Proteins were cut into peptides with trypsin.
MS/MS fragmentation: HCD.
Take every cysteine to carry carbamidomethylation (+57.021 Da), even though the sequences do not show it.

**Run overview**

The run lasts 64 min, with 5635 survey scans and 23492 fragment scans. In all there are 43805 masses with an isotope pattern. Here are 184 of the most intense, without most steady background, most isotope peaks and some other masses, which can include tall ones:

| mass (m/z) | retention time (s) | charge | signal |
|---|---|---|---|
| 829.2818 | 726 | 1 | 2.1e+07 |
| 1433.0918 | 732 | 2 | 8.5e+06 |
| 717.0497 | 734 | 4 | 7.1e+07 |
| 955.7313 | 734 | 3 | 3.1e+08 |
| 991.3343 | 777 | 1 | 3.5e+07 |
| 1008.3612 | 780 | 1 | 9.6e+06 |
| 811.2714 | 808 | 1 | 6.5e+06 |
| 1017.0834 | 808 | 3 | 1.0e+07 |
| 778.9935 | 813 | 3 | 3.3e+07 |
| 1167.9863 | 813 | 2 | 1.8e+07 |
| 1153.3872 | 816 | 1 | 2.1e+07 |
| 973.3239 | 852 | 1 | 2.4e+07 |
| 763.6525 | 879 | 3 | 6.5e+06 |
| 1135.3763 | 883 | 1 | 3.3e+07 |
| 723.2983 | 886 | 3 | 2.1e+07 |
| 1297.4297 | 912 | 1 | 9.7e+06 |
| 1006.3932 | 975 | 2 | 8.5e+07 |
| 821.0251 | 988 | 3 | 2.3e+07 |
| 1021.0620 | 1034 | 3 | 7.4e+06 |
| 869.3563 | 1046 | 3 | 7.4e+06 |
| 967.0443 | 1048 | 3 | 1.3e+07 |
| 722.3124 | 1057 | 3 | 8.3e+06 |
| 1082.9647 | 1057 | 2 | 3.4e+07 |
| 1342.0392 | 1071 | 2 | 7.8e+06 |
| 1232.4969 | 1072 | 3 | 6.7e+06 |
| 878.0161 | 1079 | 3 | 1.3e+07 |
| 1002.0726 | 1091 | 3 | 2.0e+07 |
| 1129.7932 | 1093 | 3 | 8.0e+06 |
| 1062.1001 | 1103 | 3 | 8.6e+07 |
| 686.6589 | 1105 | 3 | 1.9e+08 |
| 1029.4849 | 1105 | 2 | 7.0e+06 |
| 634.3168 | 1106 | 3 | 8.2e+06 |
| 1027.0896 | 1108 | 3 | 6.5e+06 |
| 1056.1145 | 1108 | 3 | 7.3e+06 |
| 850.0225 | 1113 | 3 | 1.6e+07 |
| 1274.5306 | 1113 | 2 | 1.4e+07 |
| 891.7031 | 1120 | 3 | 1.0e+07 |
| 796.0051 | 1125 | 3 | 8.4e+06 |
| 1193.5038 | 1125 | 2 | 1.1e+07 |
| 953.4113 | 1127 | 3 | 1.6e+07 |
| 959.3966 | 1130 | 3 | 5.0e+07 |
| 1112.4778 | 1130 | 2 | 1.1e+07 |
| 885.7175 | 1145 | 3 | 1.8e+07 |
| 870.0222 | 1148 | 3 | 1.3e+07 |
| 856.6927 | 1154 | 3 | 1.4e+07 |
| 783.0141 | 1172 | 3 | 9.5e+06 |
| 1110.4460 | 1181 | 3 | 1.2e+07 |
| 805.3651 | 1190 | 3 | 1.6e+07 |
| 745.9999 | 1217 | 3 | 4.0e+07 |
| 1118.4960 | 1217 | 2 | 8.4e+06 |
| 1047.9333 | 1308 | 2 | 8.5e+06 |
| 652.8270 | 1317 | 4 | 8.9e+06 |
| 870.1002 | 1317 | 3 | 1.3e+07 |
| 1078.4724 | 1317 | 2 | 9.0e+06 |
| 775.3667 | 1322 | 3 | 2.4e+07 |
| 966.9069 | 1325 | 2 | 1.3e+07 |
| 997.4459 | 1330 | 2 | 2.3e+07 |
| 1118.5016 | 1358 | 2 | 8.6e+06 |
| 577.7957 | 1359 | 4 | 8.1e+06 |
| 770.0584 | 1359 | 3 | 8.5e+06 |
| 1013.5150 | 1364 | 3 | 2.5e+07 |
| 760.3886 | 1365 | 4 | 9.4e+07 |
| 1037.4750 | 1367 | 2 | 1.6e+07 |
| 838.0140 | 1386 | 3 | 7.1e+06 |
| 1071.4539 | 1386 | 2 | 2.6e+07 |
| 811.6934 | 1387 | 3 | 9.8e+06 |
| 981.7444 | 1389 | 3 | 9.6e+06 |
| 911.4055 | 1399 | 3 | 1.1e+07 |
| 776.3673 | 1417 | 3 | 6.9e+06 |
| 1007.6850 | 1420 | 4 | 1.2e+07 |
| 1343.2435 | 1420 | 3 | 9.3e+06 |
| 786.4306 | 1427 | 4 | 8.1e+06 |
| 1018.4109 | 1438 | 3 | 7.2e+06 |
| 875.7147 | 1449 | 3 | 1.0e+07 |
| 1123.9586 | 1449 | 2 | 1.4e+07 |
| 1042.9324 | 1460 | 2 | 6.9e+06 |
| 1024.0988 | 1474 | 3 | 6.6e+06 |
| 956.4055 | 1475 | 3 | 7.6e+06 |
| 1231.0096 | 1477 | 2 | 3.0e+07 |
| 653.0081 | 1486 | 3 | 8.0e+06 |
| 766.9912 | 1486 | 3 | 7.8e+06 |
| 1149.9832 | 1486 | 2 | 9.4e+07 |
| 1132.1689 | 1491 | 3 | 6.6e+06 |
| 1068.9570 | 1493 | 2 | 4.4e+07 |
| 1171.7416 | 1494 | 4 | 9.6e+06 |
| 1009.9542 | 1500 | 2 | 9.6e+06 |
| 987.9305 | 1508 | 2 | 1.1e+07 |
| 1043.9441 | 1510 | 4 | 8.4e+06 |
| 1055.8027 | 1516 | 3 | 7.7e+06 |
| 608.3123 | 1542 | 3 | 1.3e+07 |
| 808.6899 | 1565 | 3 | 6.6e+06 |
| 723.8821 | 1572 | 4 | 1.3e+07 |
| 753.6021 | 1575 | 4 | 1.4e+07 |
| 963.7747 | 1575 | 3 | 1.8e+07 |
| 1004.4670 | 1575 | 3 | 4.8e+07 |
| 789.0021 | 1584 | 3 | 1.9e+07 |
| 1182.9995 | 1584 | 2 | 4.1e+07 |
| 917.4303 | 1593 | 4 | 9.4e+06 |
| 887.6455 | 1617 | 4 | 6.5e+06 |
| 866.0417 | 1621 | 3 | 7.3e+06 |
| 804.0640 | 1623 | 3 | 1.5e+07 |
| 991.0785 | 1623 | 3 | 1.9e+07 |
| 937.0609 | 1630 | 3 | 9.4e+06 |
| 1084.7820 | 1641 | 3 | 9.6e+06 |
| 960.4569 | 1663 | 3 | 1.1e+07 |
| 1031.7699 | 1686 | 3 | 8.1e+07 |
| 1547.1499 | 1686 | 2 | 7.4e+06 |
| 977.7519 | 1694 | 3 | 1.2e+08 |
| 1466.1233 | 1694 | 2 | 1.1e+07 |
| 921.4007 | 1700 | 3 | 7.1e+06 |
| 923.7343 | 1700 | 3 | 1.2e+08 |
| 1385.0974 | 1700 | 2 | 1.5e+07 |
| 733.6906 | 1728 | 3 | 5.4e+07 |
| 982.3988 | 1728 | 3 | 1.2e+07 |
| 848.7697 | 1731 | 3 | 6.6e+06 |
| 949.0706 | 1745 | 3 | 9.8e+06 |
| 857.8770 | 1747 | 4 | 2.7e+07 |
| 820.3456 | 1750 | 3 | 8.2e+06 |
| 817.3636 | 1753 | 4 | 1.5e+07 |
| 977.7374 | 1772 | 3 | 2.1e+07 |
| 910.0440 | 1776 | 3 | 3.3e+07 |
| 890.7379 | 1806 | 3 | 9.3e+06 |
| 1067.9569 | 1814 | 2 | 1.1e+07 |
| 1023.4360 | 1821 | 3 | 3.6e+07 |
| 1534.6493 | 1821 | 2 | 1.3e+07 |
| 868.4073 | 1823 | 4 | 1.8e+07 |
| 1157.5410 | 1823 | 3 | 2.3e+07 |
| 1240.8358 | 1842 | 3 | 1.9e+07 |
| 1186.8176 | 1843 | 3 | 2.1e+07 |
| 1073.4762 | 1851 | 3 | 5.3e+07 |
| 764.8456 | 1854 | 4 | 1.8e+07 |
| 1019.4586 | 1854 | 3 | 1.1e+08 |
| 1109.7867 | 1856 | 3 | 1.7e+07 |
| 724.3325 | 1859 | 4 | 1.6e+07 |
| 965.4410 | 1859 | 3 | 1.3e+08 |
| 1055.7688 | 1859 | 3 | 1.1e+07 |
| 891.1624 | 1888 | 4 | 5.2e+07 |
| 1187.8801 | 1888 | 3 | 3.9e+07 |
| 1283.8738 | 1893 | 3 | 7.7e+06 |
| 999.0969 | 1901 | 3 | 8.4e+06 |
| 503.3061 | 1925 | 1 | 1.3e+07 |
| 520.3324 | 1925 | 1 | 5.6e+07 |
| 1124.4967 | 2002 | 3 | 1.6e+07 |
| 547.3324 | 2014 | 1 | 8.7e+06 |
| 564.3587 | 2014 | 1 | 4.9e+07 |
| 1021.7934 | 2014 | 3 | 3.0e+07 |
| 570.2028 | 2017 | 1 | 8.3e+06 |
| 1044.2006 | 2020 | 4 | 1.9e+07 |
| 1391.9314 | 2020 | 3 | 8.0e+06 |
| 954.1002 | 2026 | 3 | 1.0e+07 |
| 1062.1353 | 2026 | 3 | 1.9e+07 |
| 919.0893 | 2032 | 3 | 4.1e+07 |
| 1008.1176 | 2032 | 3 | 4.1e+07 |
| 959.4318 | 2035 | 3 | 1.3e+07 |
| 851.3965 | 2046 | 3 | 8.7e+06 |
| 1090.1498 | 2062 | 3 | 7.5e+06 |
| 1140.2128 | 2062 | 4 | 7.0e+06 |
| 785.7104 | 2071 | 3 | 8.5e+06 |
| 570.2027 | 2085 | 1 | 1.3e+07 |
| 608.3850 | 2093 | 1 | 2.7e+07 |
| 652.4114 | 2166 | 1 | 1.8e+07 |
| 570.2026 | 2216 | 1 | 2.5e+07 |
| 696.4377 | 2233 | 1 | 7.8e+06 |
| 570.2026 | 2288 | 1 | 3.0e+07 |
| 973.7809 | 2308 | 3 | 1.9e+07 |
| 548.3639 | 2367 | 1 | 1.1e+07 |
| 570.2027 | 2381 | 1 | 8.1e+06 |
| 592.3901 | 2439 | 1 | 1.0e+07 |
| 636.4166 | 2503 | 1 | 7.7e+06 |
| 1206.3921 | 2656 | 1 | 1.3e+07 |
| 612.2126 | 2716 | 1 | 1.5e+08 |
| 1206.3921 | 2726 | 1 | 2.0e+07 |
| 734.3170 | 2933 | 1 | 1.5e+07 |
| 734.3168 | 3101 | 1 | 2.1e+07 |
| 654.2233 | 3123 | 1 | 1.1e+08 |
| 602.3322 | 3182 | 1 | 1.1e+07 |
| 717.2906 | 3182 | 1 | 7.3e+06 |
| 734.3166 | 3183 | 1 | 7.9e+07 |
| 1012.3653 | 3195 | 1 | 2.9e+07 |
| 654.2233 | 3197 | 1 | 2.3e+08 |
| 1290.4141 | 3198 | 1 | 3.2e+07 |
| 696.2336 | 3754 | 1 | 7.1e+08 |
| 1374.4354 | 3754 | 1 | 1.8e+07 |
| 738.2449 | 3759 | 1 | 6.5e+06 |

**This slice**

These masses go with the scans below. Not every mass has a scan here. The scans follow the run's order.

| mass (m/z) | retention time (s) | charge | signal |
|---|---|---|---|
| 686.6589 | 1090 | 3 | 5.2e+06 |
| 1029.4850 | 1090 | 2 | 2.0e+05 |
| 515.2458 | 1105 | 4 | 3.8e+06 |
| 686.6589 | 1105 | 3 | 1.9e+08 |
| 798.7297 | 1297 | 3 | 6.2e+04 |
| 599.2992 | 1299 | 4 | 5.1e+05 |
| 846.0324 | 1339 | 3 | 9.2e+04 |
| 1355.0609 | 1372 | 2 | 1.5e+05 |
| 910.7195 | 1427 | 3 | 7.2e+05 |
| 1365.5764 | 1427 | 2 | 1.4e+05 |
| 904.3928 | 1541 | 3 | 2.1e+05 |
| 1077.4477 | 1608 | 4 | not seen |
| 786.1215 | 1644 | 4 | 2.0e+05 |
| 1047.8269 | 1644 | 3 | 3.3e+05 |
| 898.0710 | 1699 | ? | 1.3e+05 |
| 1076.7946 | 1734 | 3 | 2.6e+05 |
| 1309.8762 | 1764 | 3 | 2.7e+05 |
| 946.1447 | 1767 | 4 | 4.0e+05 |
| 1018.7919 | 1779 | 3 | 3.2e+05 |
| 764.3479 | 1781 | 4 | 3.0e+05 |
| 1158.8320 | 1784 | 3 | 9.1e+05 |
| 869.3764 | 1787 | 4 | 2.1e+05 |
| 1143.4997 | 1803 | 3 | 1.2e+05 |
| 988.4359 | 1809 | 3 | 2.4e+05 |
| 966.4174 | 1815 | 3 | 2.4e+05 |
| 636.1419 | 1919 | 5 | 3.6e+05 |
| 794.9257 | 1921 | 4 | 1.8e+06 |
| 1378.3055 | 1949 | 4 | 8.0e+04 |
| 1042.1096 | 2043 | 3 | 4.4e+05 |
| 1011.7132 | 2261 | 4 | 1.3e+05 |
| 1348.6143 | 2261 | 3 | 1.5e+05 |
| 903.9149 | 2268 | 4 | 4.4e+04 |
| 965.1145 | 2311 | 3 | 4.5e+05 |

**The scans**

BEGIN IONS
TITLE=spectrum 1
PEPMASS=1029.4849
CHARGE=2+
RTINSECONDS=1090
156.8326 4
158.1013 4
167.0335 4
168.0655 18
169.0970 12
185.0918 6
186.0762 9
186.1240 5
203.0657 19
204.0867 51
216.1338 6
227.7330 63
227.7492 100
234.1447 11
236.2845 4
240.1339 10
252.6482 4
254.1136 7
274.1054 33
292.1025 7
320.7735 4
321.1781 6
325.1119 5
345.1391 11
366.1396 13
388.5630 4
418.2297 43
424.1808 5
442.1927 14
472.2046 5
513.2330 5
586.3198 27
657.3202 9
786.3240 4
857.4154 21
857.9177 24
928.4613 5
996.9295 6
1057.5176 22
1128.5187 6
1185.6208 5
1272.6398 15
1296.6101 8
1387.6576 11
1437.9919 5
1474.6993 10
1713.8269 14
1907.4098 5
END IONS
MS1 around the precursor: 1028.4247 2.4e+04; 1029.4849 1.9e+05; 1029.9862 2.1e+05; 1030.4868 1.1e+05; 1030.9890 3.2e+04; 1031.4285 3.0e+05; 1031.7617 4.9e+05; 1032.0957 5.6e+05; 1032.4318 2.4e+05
Sequences that fit:
  SDAAPAASDSKPSSAEPAPSSK (99%)
Annotation: 418.2297 = y(4), 274.1054 = b(3), 586.3198 = y(6), 857.9177 = y(18) 2+ iso1, 1057.5176 = y(11), 857.4154 = y(18) 2+, 203.0657 = b(2), 1272.6398 = y(13), 442.1927 = b(5), 1713.8269 = y(18), 169.0970 = internal AP, 345.1391 = b(4), 1387.6576 = y(14), 234.1447 = y(2), 1474.6993 = y(15), 240.1339 = internal AAP, 321.1781 = y(3), 185.0918 = internal PS, 216.1338 = y(2)-H2O, 513.2330 = b(6), 1185.6208 = y(12), 424.1808 = b(5)-H2O, 928.4613 = y(20) 2+, 472.2046 = internal PSSAE, 786.3240 = b(9)

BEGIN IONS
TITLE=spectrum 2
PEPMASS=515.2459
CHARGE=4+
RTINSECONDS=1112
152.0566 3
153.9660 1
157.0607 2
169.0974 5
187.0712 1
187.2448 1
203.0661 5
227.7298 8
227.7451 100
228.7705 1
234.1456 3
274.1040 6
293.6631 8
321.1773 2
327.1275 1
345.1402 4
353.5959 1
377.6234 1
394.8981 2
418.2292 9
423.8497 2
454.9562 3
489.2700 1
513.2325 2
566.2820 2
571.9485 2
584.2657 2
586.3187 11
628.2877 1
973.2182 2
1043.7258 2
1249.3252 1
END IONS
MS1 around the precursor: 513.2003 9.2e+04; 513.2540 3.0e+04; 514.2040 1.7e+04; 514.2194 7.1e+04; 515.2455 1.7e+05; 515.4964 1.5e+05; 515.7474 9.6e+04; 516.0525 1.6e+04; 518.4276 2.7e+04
Same neutral mass as scan 1, in a different charge state and at about the same time. Recurring here: scan 1's b(2), b(3), b(4), b(6), y(2), y(3), y(4) and y(6).
Sequences that fit:
  SDAAPAASDSKPSSAEPAPSSK (90%)
Annotation: 586.3187 = y(6), 418.2292 = y(4), 293.6631 = y(6) 2+, 274.1040 = b(3), 203.0661 = b(2), 345.1402 = b(4), 234.1456 = y(2), 571.9485 = y(18) 3+, 513.2325 = b(6), 321.1773 = y(3), 584.2657 = b(7), 327.1275 = b(4)-H2O, 489.2700 = y(5)

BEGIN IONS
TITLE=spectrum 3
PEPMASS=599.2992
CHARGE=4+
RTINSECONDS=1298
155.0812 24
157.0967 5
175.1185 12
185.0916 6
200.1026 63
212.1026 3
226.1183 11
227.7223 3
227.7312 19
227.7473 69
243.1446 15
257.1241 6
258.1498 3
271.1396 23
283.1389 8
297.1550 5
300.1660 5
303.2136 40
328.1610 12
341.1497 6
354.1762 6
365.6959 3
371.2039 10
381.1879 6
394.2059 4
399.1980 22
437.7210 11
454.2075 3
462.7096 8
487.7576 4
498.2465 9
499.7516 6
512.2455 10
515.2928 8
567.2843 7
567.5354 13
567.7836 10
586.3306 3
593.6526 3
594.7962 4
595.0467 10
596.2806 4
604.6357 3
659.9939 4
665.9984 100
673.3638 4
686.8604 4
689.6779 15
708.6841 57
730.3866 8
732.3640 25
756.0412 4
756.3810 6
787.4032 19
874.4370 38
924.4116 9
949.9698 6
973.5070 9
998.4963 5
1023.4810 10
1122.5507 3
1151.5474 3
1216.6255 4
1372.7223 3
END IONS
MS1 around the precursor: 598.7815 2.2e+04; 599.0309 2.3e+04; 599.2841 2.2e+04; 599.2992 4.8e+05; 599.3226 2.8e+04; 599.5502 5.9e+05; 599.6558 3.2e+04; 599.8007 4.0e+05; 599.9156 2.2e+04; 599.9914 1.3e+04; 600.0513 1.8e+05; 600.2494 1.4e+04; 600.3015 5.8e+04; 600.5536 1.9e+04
Sequences that fit:
  GAAAGAPSSSGAHGVSGVVSGGSAPDKR (99%)
Annotation: 665.9984 = y(22) 3+, 200.1026 = b(3), 708.6841 = y(24) 3+, 303.2136 = y(2), 874.4370 = y(9), 732.3640 = y(25) 3+, 271.1396 = b(4), 399.1980 = b(6), 787.4032 = y(8), 689.6779 = y(23) 3+, 243.1446 = a(4), 567.5354 = y(26) 4+ iso1, 328.1610 = b(5), 175.1185 = y(1), 437.7210 = y(9) 2+, 226.1183 = internal GAP, 567.7836 = y(26) 4+ iso2, 595.0467 = prec-NH3 4+, 371.2039 = a(6), 973.5070 = y(10), 515.2928 = y(4), 730.3866 = y(7), 567.2843 = y(26) 4+, 381.1879 = b(6)-H2O, 756.3810 = y(26) 3+ iso1, 185.0916 = internal PS, 949.9698 = y(21) 2+, 157.0967 = internal GV, 300.1660 = a(5), 297.1550 = internal AGAP, 998.4963 = y(22) 2+, 1216.6255 = y(13), 594.7962 = prec-H2O 4+, 673.3638 = y(6), 756.0412 = y(26) 3+, 686.8604 = y(15) 2+, 394.2059 = y(8) 2+, 1372.7223 = y(15), 586.3306 = y(5), 365.6959 = y(7) 2+, 604.6357 = y(20) 3+, 258.1498 = y(4) 2+

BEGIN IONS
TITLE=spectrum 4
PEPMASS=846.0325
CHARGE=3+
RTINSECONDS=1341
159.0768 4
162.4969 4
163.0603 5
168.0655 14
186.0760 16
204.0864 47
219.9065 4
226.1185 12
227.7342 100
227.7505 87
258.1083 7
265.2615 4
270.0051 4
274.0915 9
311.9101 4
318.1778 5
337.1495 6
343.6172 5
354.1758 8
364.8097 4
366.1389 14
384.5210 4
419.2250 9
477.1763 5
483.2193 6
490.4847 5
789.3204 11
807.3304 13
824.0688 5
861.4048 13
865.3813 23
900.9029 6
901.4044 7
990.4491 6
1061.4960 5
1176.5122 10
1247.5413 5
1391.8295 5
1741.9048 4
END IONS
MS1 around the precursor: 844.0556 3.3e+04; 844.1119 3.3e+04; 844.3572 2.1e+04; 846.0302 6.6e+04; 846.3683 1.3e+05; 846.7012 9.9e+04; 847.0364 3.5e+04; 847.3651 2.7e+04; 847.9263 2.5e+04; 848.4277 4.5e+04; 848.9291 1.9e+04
Sequences that fit:
  SCTQSATAPQQEADAEANQETGNK (90%)
Annotation: 865.3813 = y(16) 2+, 861.4048 = y(8), 807.3304 = b(8), 789.3204 = b(8)-H2O, 1176.5122 = y(11), 419.2250 = y(4), 354.1758 = internal PQQ, 901.4044 = y(17) 2+ iso1, 258.1083 = internal ADA, 990.4491 = y(9), 483.2193 = internal PQQE, 900.9029 = y(17) 2+, 1247.5413 = y(12), 477.1763 = b(4), 318.1778 = y(3)

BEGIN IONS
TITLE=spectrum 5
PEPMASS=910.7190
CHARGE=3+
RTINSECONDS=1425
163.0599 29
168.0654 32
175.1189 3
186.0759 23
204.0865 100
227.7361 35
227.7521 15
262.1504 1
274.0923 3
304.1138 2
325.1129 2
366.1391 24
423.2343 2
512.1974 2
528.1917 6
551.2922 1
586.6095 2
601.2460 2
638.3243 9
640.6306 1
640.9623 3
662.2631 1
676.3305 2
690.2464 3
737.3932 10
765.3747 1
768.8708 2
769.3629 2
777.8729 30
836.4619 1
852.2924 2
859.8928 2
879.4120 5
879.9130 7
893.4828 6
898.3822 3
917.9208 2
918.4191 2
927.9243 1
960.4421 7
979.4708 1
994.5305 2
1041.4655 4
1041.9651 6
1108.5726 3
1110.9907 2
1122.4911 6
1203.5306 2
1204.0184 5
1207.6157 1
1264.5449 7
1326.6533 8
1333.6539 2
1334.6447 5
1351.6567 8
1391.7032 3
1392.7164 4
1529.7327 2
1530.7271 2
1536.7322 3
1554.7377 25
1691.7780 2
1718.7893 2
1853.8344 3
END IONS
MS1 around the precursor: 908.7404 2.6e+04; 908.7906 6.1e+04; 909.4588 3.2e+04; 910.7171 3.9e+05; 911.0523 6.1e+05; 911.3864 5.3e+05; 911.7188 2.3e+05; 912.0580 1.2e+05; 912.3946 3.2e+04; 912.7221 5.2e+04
Sequences that fit:
  ENNTGVVSQTFR carrying about 1378 Da of N-glycan of unsettled composition (90%)
Annotation: 204.0865 = ox HexNAc, 168.0654 = ox HexNAc-2H2O, 777.8729 = Y1 2+, 1554.7377 = Y1, 366.1391 = ox HexHexNAc, 186.0759 = ox HexNAc-H2O, 737.3932 = y(6), 638.3243 = y(5), 1351.6567 = Y0, 960.4421 = Y3 2+, 879.9130 = Y2 2+ iso1, 1041.9651 = Y4 2+ iso1, 1122.4911 = Y5 2+, 528.1917 = ox Hex2HexNAc, 893.4828 = y(8), 879.4120 = Y2 2+, 1041.4655 = Y4 2+, 1108.5726 = y(10), 640.9623 = Y3 3+ iso1, 175.1189 = y(1), 423.2343 = y(3), 676.3305 = Y0 2+, 994.5305 = y(9), 586.6095 = Y2 3+, 836.4619 = y(7), 640.6306 = Y3 3+, 551.2922 = y(4)

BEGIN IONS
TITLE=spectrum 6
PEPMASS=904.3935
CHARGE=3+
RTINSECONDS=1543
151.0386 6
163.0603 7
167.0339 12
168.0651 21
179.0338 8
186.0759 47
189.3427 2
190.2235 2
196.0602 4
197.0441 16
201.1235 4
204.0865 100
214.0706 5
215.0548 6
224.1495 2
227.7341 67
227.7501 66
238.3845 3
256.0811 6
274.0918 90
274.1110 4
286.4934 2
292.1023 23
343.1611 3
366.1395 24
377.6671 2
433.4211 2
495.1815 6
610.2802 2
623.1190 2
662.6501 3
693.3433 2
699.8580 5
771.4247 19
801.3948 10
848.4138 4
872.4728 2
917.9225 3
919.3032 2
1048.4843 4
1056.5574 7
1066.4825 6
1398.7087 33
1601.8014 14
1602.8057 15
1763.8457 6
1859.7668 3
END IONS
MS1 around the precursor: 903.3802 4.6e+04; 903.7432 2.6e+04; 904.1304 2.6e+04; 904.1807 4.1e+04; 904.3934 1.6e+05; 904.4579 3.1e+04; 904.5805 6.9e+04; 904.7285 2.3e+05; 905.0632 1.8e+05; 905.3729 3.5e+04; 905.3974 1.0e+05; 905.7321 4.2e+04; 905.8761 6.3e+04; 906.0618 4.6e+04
Sequences that fit: no peptide assigned

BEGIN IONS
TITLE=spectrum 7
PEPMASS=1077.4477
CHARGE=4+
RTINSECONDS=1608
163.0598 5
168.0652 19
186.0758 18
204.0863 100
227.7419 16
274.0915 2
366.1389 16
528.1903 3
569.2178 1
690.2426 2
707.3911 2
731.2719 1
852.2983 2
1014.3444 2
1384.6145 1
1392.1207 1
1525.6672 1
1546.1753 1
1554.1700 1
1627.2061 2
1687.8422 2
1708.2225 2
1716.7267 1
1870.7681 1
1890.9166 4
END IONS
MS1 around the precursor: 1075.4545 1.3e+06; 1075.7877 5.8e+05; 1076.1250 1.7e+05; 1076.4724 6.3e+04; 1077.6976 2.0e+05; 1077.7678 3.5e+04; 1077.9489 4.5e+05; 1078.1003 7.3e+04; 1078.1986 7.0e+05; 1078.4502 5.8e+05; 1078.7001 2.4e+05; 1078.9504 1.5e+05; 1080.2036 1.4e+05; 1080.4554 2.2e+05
Sequences that fit: no peptide assigned

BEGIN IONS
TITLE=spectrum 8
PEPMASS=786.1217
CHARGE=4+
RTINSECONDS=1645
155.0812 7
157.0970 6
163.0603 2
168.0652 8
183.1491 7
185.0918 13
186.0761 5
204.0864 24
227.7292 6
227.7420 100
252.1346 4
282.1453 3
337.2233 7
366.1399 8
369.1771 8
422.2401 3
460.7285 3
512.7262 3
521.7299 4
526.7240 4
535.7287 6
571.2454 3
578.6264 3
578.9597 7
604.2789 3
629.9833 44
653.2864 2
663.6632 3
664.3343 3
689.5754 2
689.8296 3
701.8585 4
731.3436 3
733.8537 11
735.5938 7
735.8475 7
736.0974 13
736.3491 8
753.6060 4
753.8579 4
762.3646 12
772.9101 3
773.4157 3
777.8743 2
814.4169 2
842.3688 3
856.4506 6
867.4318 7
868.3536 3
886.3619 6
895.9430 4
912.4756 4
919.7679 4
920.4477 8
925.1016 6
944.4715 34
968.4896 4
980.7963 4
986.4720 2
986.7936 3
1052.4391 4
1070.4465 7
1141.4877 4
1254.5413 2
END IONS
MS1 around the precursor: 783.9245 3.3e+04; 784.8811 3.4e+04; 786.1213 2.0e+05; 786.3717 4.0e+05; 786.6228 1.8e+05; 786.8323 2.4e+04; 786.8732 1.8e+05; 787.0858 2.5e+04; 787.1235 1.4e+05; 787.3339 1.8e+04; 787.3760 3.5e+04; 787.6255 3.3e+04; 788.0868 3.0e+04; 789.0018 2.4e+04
Sequences that fit:
  (+42.01)-AAPSPSGGGGSGGGGGTPGPIGPPASGHPAVSSM(+15.99)QGK (90%)
Annotation: 629.9833 = y(20) 3+, 944.4715 = y(20) 2+, 185.0918 = b(2), 762.3646 = y(16) 2+, 733.8537 = y(15) 2+, 920.4477 = y(9), 369.1771 = b(4), 867.4318 = y(18) 2+, 578.9597 = y(18) 3+ iso1, 157.0970 = a(2), 856.4506 = y(9)-CH4SO, 925.1016 = y(33) 3+, 252.1346 = internal PGP, 895.9430 = y(19) 2+, 701.8585 = y(15)-CH4SO 2+, 912.4756 = y(20)-CH4SO 2+, 753.8579 = y(16)-NH3 2+, 578.6264 = y(18) 3+, 460.7285 = y(9) 2+, 282.1453 = b(3), 422.2401 = internal PGPIG, 663.6632 = y(21) 3+, 1254.5413 = b(17), 653.2864 = y(6), 986.4720 = y(35) 3+

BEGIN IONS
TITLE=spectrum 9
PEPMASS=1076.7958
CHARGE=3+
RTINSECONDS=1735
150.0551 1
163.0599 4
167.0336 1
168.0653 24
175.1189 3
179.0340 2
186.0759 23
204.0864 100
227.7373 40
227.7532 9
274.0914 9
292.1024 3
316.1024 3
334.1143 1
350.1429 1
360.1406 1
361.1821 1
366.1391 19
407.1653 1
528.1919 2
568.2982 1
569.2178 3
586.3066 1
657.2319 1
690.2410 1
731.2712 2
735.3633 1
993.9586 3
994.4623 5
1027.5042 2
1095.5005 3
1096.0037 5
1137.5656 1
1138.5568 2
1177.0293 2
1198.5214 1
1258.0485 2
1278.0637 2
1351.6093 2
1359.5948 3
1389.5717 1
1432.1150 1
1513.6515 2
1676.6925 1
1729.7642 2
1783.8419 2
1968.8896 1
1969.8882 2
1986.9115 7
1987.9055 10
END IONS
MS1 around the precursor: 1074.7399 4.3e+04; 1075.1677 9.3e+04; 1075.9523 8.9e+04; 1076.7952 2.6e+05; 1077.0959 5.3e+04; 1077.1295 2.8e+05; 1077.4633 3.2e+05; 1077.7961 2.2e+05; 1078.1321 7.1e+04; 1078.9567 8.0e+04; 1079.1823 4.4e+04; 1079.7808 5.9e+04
Sequences that fit:
  EETLLYDNATSSVADR, glycosylated (about 1445 Da of glycan, composition uncertain) (90%)
Annotation: 204.0864 = ox HexNAc, 168.0653 = ox HexNAc-2H2O, 186.0759 = ox HexNAc-H2O, 366.1391 = ox HexHexNAc, 1987.9055 = Y1 iso1, 1986.9115 = Y1, 994.4623 = Y1 2+ iso1, 1096.0037 = Y2 2+ iso1, 993.9586 = Y1 2+, 1095.5005 = Y2 2+, 175.1189 = y(1), 1783.8419 = Y0, 528.1919 = ox Hex2HexNAc, 568.2982 = b(5)-H2O, 735.3633 = y(7), 361.1821 = y(3), 1198.5214 = y(11), 360.1406 = b(3), 586.3066 = b(5)

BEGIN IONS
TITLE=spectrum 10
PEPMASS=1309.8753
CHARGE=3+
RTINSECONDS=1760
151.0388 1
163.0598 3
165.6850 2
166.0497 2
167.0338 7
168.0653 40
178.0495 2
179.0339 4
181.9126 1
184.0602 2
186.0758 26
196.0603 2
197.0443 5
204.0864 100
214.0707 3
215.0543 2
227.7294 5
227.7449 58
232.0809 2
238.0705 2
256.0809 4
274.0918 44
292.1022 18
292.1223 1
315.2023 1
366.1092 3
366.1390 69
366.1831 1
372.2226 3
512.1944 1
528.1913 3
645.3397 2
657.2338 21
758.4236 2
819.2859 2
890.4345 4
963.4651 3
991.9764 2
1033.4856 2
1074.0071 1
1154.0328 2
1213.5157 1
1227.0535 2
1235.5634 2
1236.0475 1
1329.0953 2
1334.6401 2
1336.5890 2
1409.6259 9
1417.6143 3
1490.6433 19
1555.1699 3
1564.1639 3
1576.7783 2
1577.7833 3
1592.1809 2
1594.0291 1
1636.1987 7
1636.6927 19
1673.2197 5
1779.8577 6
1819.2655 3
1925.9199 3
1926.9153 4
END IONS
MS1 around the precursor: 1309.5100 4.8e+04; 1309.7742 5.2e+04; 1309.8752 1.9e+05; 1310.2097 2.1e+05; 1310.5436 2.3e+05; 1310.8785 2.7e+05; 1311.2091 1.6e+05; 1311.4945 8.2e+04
Sequences that fit:
  KN(+2350.83)STLCDLCIGPAK (90%)
Annotation: 204.0864 = ox HexNAc, 366.1390 = ox HexHexNAc, 274.0918 = ox NeuAc-H2O, 168.0653 = ox HexNAc-2H2O, 186.0758 = ox HexNAc-H2O, 657.2338 = ox HexHexNAcNeuAc, 292.1022 = ox NeuAc, 1779.8577 = Y1, 1926.9153 = Y1+Fuc iso1, 890.4345 = Y1 2+, 1925.9199 = Y1+Fuc, 963.4651 = Y1+Fuc 2+, 372.2226 = y(4), 1577.7833 = Y0 iso1, 528.1913 = ox Hex2HexNAc, 758.4236 = y(7), 1576.7783 = Y0, 991.9764 = Y2 2+, 1033.4856 = y(9), 645.3397 = y(6), 1154.0328 = Y4 2+, 1334.6401 = y(12), 512.1944 = ox HexHexNAcFuc, 315.2023 = y(3)

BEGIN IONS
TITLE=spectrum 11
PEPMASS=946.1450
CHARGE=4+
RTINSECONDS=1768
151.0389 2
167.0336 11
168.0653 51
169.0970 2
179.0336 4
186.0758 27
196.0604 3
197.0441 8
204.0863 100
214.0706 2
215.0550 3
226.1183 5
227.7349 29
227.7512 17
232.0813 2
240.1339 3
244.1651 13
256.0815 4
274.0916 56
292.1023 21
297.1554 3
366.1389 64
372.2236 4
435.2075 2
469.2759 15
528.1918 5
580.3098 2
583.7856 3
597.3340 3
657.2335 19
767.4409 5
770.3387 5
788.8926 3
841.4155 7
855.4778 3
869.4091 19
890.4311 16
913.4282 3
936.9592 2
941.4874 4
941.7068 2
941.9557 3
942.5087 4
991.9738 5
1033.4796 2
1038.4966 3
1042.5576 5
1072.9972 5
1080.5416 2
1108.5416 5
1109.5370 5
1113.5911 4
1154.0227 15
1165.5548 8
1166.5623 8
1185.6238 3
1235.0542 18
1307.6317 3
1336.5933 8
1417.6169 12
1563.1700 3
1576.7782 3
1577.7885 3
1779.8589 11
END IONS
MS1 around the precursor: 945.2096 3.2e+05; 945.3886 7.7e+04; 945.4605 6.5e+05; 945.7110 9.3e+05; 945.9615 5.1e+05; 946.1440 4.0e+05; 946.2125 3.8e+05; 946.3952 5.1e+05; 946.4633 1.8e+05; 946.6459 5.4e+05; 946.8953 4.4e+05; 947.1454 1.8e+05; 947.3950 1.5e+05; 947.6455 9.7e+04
Sequences that fit: unassigned

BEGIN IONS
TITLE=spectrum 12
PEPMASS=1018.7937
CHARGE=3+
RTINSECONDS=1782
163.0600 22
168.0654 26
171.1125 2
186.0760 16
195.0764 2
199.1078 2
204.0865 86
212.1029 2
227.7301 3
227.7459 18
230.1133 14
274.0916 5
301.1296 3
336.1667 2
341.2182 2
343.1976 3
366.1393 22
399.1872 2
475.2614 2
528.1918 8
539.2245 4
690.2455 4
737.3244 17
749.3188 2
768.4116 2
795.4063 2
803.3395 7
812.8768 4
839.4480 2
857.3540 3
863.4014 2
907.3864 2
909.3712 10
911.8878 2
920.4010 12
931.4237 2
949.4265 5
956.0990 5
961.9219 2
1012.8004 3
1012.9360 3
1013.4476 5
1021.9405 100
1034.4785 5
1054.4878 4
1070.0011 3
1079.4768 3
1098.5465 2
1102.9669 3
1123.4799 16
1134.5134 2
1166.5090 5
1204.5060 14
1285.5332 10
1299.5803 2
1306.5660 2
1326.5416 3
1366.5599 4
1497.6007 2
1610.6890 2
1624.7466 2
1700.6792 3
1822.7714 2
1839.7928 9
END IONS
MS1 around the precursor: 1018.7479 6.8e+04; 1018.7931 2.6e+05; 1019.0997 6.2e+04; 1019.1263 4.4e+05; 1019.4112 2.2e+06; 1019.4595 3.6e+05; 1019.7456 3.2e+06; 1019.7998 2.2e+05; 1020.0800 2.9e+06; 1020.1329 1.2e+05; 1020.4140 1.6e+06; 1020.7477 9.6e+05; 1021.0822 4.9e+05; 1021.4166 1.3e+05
Sequences that fit:
  STPTAEAEEAGIGDTPNMEDQAAGHVTQAR (90%)
Annotation: 949.4265 = y(18) 2+, 956.0990 = y(28) 3+, 1034.4785 = y(20) 2+, 812.8768 = y(15) 2+, 1070.0011 = y(21) 2+, 768.4116 = y(7), 1134.5134 = y(22) 2+, 863.4014 = y(16) 2+, 839.4480 = y(8), 1624.7466 = y(15), 475.2614 = y(4)

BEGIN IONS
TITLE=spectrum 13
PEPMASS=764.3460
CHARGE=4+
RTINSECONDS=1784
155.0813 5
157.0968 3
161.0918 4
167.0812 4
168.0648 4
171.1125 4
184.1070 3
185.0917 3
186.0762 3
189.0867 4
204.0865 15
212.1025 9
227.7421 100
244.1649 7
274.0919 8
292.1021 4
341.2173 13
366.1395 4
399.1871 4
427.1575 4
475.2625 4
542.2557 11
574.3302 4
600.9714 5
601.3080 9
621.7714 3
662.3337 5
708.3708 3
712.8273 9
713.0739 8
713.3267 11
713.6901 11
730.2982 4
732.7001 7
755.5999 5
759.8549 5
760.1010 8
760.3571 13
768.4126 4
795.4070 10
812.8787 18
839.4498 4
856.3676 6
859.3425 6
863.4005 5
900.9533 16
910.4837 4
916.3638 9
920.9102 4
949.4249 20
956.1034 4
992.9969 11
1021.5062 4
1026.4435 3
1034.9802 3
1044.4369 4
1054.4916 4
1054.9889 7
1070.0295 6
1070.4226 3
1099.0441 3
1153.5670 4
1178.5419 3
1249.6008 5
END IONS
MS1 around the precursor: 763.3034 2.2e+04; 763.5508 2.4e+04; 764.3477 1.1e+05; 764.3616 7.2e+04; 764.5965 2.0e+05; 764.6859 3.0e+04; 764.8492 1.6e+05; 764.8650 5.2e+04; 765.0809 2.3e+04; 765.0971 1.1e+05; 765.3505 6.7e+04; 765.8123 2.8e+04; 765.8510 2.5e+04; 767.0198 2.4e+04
The same neutral mass as scan 12, at another charge and at about the same time. The peaks in common include scan 12's y(4), y(7), y(8), y(15) 2+, y(16) 2+, y(18) 2+ and y(28) 3+.
Sequences that fit:
  STPTAEAEEAGIGDTPNMEDQAAGHVTQAR (90%)
Annotation: 949.4249 = y(18) 2+, 812.8787 = y(15) 2+, 542.2557 = y(15) 3+, 863.4005 = y(16) 2+, 839.4498 = y(8), 161.0918 = a(2), 910.4837 = y(9), 956.1034 = y(28) 3+, 399.1871 = internal PTAE, 768.4126 = y(7), 475.2625 = y(4), 1021.5062 = y(10)-NH3, 189.0867 = b(2), 1153.5670 = y(11), 920.9102 = y(17) 2+, 574.3302 = y(5), 1044.4369 = b(11), 1026.4435 = b(11)-H2O

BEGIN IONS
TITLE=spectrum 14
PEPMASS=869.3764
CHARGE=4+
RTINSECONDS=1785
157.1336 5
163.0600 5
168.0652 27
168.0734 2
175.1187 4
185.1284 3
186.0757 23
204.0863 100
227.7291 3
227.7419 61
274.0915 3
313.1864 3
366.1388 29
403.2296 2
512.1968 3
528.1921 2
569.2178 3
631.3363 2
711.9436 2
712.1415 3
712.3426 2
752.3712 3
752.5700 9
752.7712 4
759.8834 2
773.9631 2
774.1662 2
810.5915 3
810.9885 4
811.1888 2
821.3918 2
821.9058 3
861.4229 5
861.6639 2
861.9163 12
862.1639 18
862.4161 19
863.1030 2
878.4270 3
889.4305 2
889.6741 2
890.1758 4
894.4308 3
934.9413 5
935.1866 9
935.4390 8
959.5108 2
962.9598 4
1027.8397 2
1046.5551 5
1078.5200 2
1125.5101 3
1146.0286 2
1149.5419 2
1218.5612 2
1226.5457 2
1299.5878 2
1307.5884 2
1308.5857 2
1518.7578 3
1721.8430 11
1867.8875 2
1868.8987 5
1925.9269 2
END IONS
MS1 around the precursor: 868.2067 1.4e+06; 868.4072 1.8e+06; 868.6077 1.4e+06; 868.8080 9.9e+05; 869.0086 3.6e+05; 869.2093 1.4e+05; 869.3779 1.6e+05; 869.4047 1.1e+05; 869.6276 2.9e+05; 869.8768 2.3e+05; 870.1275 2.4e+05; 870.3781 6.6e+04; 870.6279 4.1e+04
Sequences that fit:
  VQNMSQSIEVLDR with an N-glycan of about 1956 Da, composition not settled (90%)
Annotation: 204.0863 = ox HexNAc, 366.1388 = ox HexHexNAc, 168.0652 = ox HexNAc-2H2O, 186.0757 = ox HexNAc-H2O, 1721.8430 = Y1, 861.4229 = Y1 2+, 1046.5551 = y(9), 1868.8987 = Y1+Fuc iso1, 962.9598 = Y2 2+, 175.1187 = y(1), 512.1968 = ox HexHexNAcFuc, 1518.7578 = Y0, 1867.8875 = Y1+Fuc, 528.1921 = ox Hex2HexNAc, 403.2296 = y(3), 959.5108 = y(8), 631.3363 = y(5), 759.8834 = Y0 2+

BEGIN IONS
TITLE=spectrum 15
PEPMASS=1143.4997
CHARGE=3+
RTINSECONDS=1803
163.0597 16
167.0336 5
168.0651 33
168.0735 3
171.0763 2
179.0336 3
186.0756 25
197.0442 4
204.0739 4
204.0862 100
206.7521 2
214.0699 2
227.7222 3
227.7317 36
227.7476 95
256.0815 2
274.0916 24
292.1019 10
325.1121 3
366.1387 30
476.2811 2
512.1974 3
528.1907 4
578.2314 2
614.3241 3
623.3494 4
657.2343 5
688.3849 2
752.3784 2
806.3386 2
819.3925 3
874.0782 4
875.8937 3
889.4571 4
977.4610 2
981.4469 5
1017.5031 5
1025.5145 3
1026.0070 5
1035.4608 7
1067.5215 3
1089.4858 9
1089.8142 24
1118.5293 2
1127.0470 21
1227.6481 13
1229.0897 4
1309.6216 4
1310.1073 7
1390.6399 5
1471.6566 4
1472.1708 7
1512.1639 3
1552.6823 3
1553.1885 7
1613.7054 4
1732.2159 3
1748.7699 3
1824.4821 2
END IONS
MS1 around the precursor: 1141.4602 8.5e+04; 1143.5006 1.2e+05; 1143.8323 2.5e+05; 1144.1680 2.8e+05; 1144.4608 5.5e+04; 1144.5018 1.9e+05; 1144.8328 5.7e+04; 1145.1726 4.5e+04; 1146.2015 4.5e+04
Sequences that fit:
  HENNTNLPIQHEFSLTR with an N-glycan of about 1378 Da, composition not settled (90%)
Annotation: 204.0862 = ox HexNAc, 168.0651 = ox HexNAc-2H2O, 366.1387 = ox HexHexNAc, 186.0756 = ox HexNAc-H2O, 1127.0470 = Y1 2+, 1227.6481 = y(10), 1472.1708 = Y5 2+ iso1, 1017.5031 = y(8), 981.4469 = Y5 3+, 1390.6399 = Y4 2+, 1309.6216 = Y3 2+, 528.1907 = ox Hex2HexNAc, 889.4571 = y(7), 623.3494 = y(5), 1471.6566 = Y5 2+, 614.3241 = y(10) 2+, 819.3925 = Y2 3+, 1025.5145 = Y0 2+, 476.2811 = y(4), 806.3386 = b(7)-NH3, 578.2314 = b(5)-H2O

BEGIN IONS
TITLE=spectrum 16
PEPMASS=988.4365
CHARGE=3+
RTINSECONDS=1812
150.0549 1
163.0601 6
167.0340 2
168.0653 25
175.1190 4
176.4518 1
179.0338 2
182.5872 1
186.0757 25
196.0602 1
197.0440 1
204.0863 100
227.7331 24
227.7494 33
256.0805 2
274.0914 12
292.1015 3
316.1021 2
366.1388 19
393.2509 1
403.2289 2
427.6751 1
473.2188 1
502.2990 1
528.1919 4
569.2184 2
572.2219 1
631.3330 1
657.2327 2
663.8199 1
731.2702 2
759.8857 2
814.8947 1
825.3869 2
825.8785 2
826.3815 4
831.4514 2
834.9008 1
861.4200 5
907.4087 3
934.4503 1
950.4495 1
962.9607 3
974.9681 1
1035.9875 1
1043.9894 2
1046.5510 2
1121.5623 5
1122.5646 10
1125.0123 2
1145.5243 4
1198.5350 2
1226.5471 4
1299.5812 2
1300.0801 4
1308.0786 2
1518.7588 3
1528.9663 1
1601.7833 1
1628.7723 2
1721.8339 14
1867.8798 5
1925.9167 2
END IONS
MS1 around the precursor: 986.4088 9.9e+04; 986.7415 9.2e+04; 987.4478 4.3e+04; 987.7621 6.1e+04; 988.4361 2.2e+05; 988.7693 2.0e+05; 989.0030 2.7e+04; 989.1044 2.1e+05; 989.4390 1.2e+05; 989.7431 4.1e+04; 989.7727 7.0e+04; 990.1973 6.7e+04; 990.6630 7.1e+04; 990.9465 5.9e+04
Sequences that fit:
  VQNMSQSIEVLDR plus an N-glycan near 1445 Da; its composition is open (90%)
Annotation: 204.0863 = ox HexNAc, 168.0653 = ox HexNAc-2H2O, 186.0757 = ox HexNAc-H2O, 366.1388 = ox HexHexNAc, 1721.8339 = Y1, 861.4200 = Y1 2+, 1867.8798 = Y1+Fuc, 175.1190 = y(1), 528.1919 = ox Hex2HexNAc, 962.9607 = Y2 2+, 1518.7588 = Y0, 1043.9894 = Y3 2+, 403.2289 = y(3), 1046.5510 = y(9), 831.4514 = y(7), 1125.0123 = Y4 2+, 759.8857 = Y0 2+, 631.3330 = y(5), 934.4503 = Y1+Fuc 2+, 1035.9875 = Y2+Fuc 2+, 473.2188 = b(4), 502.2990 = y(4)

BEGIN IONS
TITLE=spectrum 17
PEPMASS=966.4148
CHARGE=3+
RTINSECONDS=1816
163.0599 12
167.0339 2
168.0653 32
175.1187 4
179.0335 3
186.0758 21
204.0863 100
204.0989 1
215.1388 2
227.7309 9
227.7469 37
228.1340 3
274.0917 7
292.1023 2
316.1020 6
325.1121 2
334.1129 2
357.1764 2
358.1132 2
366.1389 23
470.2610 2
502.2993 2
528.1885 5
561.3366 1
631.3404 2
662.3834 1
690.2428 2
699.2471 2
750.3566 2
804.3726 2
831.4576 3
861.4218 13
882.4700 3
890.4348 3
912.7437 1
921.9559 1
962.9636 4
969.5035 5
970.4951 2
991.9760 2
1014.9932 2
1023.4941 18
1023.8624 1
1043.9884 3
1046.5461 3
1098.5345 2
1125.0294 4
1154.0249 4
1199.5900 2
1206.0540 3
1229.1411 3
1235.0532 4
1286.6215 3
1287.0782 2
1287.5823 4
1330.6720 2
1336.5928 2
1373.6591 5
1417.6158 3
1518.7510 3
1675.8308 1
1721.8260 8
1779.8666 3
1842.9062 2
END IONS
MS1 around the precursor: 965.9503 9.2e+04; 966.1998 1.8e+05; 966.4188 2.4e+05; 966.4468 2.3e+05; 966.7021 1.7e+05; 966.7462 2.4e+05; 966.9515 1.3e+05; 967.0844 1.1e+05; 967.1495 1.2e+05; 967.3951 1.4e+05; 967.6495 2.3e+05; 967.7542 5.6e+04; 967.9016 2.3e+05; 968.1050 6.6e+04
Sequences that fit:
  VQNMSQSIEVLDR carrying about 1378 Da of N-glycan of unsettled composition (90%)
Annotation: 204.0863 = ox HexNAc, 168.0653 = ox HexNAc-2H2O, 366.1389 = ox HexHexNAc, 186.0758 = ox HexNAc-H2O, 861.4218 = Y1 2+, 1721.8260 = Y1, 528.1885 = ox Hex2HexNAc, 962.9636 = Y2 2+, 175.1187 = y(1), 228.1340 = b(2), 1518.7510 = Y0, 1046.5461 = y(9), 1043.9884 = Y3 2+, 831.4576 = y(7), 631.3404 = y(5), 502.2993 = y(4)

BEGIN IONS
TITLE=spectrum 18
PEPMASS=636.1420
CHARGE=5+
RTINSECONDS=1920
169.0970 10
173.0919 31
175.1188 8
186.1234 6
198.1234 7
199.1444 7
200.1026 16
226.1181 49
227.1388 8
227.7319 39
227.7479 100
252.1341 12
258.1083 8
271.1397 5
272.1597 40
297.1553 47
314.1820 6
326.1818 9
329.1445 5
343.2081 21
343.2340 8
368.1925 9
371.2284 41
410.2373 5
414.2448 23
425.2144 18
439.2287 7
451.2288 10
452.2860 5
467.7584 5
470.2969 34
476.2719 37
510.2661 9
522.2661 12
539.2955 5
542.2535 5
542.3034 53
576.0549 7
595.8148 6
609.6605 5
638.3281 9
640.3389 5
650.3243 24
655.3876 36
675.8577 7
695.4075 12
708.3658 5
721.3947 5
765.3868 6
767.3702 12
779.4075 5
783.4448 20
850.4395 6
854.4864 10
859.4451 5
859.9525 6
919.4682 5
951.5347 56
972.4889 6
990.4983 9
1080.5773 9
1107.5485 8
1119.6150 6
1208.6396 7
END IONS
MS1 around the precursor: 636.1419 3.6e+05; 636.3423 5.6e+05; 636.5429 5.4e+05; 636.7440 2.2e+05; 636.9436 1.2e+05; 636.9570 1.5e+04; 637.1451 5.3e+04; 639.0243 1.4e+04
Sequences that fit:
  TAVVVPQPQAQPATAPQAAAAQEPAQIQAPAR (99%)
Annotation: 951.5347 = y(9), 542.3034 = y(5), 226.1181 = internal PQ, 297.1553 = internal PQA, 371.2284 = b(4), 272.1597 = b(3), 476.2719 = y(9) 2+, 655.3876 = y(6), 470.2969 = b(5), 173.0919 = b(2), 650.3243 = internal PQPQAQ, 414.2448 = y(4), 343.2081 = y(3), 783.4448 = y(7), 425.2144 = internal QPQA, 200.1026 = internal QA, 522.2661 = internal PQPQA, 695.4075 = b(7), 451.2288 = internal PQPQ, 169.0970 = internal PA, 854.4864 = y(8), 368.1925 = internal AQPA, 326.1818 = y(3)-NH3, 510.2661 = internal PQAAAA, 1080.5773 = y(10), 343.2340 = a(4), 258.1083 = internal QE, 175.1188 = y(1), 1208.6396 = y(11), 675.8577 = y(13) 2+, 198.1234 = internal PQ-CO, 439.2287 = internal PQAAA, 199.1444 = internal VV, 1119.6150 = b(11), 595.8148 = y(11)-H2O 2+, 850.4395 = y(17)-H2O 2+, 859.9525 = y(17) 2+ iso1, 410.2373 = internal PAQI, 640.3389 = y(12) 2+, 467.7584 = y(9)-NH3 2+, 452.2860 = b(5)-H2O, 859.4451 = y(17) 2+, 329.1445 = internal AQE, 271.1397 = internal QAA

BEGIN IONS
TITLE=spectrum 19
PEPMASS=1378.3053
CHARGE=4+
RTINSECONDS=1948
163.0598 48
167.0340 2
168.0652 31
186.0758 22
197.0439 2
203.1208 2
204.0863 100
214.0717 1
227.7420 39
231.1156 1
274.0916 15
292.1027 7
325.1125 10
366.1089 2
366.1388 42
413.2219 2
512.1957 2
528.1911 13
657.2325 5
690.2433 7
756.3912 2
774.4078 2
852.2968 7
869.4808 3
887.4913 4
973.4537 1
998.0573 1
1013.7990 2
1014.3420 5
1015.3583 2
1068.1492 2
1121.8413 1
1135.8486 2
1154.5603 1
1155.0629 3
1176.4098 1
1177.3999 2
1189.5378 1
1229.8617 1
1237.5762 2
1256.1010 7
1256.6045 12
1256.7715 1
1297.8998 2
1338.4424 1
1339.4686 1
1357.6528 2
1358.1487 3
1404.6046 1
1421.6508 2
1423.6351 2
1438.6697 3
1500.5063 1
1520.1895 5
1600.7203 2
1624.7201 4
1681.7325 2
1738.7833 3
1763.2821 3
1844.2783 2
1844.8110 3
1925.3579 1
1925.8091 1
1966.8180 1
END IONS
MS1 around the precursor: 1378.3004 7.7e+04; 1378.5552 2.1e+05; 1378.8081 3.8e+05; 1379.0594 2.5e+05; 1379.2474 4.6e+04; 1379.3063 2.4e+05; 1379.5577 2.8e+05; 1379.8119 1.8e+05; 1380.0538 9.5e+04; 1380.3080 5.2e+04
Sequences that fit:
  MVVTLTELPSGNDTSGLENK with an N-glycan of about 3405 Da, composition not settled (90%)
Annotation: 204.0863 = ox HexNAc, 366.1388 = ox HexHexNAc, 168.0652 = ox HexNAc-2H2O, 186.0758 = ox HexNAc-H2O, 274.0916 = ox NeuAc-H2O, 528.1911 = ox Hex2HexNAc, 1256.6045 = Y2 2+ iso1, 292.1027 = ox NeuAc, 1256.1010 = Y2 2+, 657.2325 = ox HexHexNAcNeuAc, 887.4913 = b(8), 1155.0629 = Y1 2+ iso1, 869.4808 = b(8)-H2O, 774.4078 = b(7), 203.1208 = a(2), 512.1957 = ox HexHexNAcFuc, 756.3912 = b(7)-H2O, 1357.6528 = b(13), 413.2219 = b(4)-H2O, 231.1156 = b(2), 1154.5603 = Y1 2+

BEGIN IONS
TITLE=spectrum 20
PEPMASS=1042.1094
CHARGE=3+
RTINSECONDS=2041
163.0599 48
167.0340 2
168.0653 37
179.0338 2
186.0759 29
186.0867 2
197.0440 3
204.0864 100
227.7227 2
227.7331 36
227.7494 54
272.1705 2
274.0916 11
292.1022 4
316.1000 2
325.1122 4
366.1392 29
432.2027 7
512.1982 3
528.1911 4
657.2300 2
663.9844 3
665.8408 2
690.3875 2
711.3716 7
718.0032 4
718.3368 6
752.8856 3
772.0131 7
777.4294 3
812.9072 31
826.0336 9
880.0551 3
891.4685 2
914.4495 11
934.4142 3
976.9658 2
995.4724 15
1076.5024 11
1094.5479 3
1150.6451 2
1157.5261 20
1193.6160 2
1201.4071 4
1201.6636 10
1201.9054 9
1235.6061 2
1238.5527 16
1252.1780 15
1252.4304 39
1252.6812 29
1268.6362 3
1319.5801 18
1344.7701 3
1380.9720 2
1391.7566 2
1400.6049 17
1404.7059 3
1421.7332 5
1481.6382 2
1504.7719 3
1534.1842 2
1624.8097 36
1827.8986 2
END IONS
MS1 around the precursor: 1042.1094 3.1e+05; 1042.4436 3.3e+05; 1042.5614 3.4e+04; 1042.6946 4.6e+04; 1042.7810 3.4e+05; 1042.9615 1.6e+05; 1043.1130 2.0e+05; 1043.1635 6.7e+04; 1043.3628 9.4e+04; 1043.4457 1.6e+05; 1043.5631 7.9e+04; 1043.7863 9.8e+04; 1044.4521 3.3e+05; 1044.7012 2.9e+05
Sequences that fit:
  FFHVNSSAFLPR plus an N-glycan near 1703 Da; its composition is open (90%)
Annotation: 204.0864 = ox HexNAc, 168.0653 = ox HexNAc-2H2O, 1624.8097 = Y1, 812.9072 = Y1 2+, 366.1392 = ox HexHexNAc, 186.0759 = ox HexNAc-H2O, 1157.5261 = Y5 2+, 995.4724 = Y3 2+, 1076.5024 = Y4 2+, 914.4495 = Y2 2+, 432.2027 = b(3), 711.3716 = Y0 2+, 772.0131 = Y5 3+, 718.3368 = Y4 3+ iso1, 1421.7332 = Y0, 528.1911 = ox Hex2HexNAc, 718.0032 = Y4 3+, 777.4294 = y(7), 663.9844 = Y3 3+, 272.1705 = y(2), 690.3875 = y(6), 891.4685 = y(8), 1827.8986 = Y2

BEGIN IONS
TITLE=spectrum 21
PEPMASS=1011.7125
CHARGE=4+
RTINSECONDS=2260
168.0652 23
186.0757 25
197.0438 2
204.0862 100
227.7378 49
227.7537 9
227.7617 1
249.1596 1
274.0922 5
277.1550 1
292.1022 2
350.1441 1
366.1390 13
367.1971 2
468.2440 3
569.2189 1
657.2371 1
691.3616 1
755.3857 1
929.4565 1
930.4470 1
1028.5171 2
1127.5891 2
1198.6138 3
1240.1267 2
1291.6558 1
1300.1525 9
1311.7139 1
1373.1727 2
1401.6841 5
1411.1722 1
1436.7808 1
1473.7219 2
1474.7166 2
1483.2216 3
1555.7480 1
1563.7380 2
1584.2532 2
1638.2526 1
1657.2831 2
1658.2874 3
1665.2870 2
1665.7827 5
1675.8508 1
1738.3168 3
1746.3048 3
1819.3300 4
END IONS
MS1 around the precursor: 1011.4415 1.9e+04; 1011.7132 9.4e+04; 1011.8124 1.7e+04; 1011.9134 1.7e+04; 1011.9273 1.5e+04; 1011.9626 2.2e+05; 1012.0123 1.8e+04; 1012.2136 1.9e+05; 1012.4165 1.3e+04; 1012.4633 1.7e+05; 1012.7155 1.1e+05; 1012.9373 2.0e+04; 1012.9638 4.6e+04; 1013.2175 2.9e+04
Sequences that fit:
  YIITWDHVVALSNESTVTGYK carrying about 1648 Da of N-glycan of unsettled composition (90%)
Annotation: 204.0862 = ox HexNAc, 186.0757 = ox HexNAc-H2O, 168.0652 = ox HexNAc-2H2O, 366.1390 = ox HexHexNAc, 1300.1525 = Y1 2+, 1401.6841 = Y2 2+, 1198.6138 = b(10), 468.2440 = y(4), 1474.7166 = Y2+Fuc 2+, 1373.1727 = Y1+Fuc 2+, 1127.5891 = b(9), 367.1971 = y(3), 1028.5171 = b(8), 1563.7380 = Y4 2+, 249.1596 = a(2), 277.1550 = b(2), 755.3857 = y(7), 929.4565 = b(7), 1311.7139 = b(11)

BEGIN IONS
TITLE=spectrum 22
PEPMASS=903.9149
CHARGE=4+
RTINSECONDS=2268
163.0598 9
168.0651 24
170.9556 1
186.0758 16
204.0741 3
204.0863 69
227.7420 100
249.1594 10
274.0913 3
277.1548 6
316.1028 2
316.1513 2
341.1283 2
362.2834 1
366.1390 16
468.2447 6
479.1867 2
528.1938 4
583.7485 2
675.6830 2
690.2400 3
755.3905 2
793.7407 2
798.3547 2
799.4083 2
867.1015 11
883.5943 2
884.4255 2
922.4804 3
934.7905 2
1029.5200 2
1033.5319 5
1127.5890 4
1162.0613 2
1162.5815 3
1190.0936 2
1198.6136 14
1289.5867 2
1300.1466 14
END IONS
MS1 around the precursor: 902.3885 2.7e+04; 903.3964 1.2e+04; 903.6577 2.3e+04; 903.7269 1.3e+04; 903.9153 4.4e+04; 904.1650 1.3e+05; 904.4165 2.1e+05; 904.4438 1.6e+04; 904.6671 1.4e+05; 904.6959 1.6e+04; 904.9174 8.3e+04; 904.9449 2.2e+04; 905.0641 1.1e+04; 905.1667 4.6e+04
Sequences that fit:
  YIITWDHVVALSN(+1216.42)ESTVTGYK (90%)
Annotation: 204.0863 = ox HexNAc, 168.0651 = ox HexNAc-2H2O, 186.0758 = ox HexNAc-H2O, 366.1390 = ox HexHexNAc, 1300.1466 = Y1 2+, 1198.6136 = b(10), 867.1015 = Y1 3+, 249.1594 = a(2), 277.1548 = b(2), 468.2447 = y(4), 528.1938 = ox Hex2HexNAc, 1127.5890 = b(9), 799.4083 = Y0 3+, 755.3905 = y(7), 934.7905 = Y2 3+, 884.4255 = y(8)

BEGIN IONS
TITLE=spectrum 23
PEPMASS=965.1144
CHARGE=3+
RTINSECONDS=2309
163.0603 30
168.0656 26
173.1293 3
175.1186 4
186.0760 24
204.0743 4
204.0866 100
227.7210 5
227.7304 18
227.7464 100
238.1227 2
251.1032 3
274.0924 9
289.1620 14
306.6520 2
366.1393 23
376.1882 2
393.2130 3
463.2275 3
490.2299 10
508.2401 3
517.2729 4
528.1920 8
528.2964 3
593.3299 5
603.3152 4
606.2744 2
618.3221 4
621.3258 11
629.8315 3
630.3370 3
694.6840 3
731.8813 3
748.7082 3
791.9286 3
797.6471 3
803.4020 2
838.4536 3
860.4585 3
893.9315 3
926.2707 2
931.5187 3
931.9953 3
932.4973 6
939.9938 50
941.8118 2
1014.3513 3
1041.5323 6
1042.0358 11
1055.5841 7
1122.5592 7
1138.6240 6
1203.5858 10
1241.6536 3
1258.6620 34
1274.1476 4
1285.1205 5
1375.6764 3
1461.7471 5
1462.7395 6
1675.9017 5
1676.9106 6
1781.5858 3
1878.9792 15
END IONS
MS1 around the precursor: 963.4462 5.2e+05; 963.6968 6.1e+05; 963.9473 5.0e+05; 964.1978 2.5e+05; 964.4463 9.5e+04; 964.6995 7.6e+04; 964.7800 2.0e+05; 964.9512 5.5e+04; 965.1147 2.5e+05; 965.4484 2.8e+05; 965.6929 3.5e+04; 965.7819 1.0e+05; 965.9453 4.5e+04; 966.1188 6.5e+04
Sequences that fit:
  LSYSGIPLN(+1216.42)LTLDNR with an M+1 precursor (90%)
Annotation: 204.0866 = ox HexNAc, 939.9938 = Y1 2+, 168.0656 = ox HexNAc-2H2O, 186.0760 = ox HexNAc-H2O, 366.1393 = ox HexHexNAc, 1878.9792 = Y1, 289.1620 = y(2), 621.3258 = b(6), 1042.0358 = Y2 2+ iso1, 490.2299 = b(5)-H2O, 1203.5858 = Y4 2+, 528.1920 = ox Hex2HexNAc, 1122.5592 = Y3 2+, 1055.5841 = y(9), 1676.9106 = Y0 iso1, 1041.5323 = Y2 2+, 1675.9017 = Y0, 593.3299 = a(6), 618.3221 = y(5), 517.2729 = y(4), 603.3152 = b(6)-H2O, 175.1186 = y(1), 508.2401 = b(5), 251.1032 = internal SY, 173.1293 = a(2), 528.2964 = y(9) 2+, 838.4536 = Y0 2+, 748.7082 = Y3 3+

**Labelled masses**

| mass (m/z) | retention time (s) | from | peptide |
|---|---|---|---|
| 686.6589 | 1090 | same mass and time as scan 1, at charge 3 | SDAAPAASDSKPSSAEPAPSSK |
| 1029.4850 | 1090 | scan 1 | SDAAPAASDSKPSSAEPAPSSK |
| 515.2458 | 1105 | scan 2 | SDAAPAASDSKPSSAEPAPSSK |
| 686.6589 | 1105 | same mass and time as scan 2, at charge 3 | SDAAPAASDSKPSSAEPAPSSK |
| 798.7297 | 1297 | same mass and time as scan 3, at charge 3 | GAAAGAPSSSGAHGVSGVVSGGSAPDKR |
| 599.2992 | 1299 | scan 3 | GAAAGAPSSSGAHGVSGVVSGGSAPDKR |
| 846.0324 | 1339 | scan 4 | SCTQSATAPQQEADAEANQETGNK |
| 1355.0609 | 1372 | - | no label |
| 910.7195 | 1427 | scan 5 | ENNTGVVSQTFR, glycosylated (about 1378 Da of glycan, composition uncertain) |
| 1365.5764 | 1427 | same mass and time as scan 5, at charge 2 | ENNTGVVSQTFR plus an N-glycan near 1378 Da; its composition is open |
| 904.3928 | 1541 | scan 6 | no label |
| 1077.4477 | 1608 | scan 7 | no label |
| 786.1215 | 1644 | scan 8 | (+42.01)-AAPSPSGGGGSGGGGGTPGPIGPPASGHPAVSSM(+15.99)QGK |
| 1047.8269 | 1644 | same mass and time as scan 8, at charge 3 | (+42.01)-AAPSPSGGGGSGGGGGTPGPIGPPASGHPAVSSM(+15.99)QGK |
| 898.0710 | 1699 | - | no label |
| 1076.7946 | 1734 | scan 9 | EETLLYDNATSSVADR with an N-glycan of about 1445 Da, composition not settled |
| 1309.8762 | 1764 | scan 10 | KN(+2350.83)STLCDLCIGPAK |
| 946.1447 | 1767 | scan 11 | no label |
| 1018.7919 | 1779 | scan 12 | STPTAEAEEAGIGDTPNMEDQAAGHVTQAR |
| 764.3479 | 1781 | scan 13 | STPTAEAEEAGIGDTPNMEDQAAGHVTQAR |
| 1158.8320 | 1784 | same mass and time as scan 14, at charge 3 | VQNMSQSIEVLDR plus an N-glycan near 1956 Da; its composition is open |
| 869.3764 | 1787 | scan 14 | VQNMSQSIEVLDR carrying about 1956 Da of N-glycan of unsettled composition |
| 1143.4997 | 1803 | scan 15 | HENNTNLPIQHEFSLTR with an N-glycan of about 1378 Da, composition not settled |
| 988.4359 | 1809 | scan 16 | VQNMSQSIEVLDR carrying about 1445 Da of N-glycan of unsettled composition |
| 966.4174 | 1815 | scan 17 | VQNMSQSIEVLDR with an N-glycan of about 1378 Da, composition not settled |
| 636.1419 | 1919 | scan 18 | TAVVVPQPQAQPATAPQAAAAQEPAQIQAPAR |
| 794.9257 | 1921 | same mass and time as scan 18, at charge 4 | TAVVVPQPQAQPATAPQAAAAQEPAQIQAPAR |
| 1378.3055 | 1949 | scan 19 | MVVTLTELPSGNDTSGLENK carrying about 3405 Da of N-glycan of unsettled composition |
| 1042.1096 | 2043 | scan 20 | FFHVNSSAFLPR carrying about 1703 Da of N-glycan of unsettled composition |
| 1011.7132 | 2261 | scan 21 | YIITWDHVVALSNESTVTGYK with an N-glycan of about 1648 Da, composition not settled |
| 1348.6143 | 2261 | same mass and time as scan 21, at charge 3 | YIITWDHVVALSNESTVTGYK plus an N-glycan near 1648 Da; its composition is open |
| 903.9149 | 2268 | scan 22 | YIITWDHVVALSN(+1216.42)ESTVTGYK |
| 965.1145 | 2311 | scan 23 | LSYSGIPLN(+1216.42)LTLDNR with an M+1 precursor |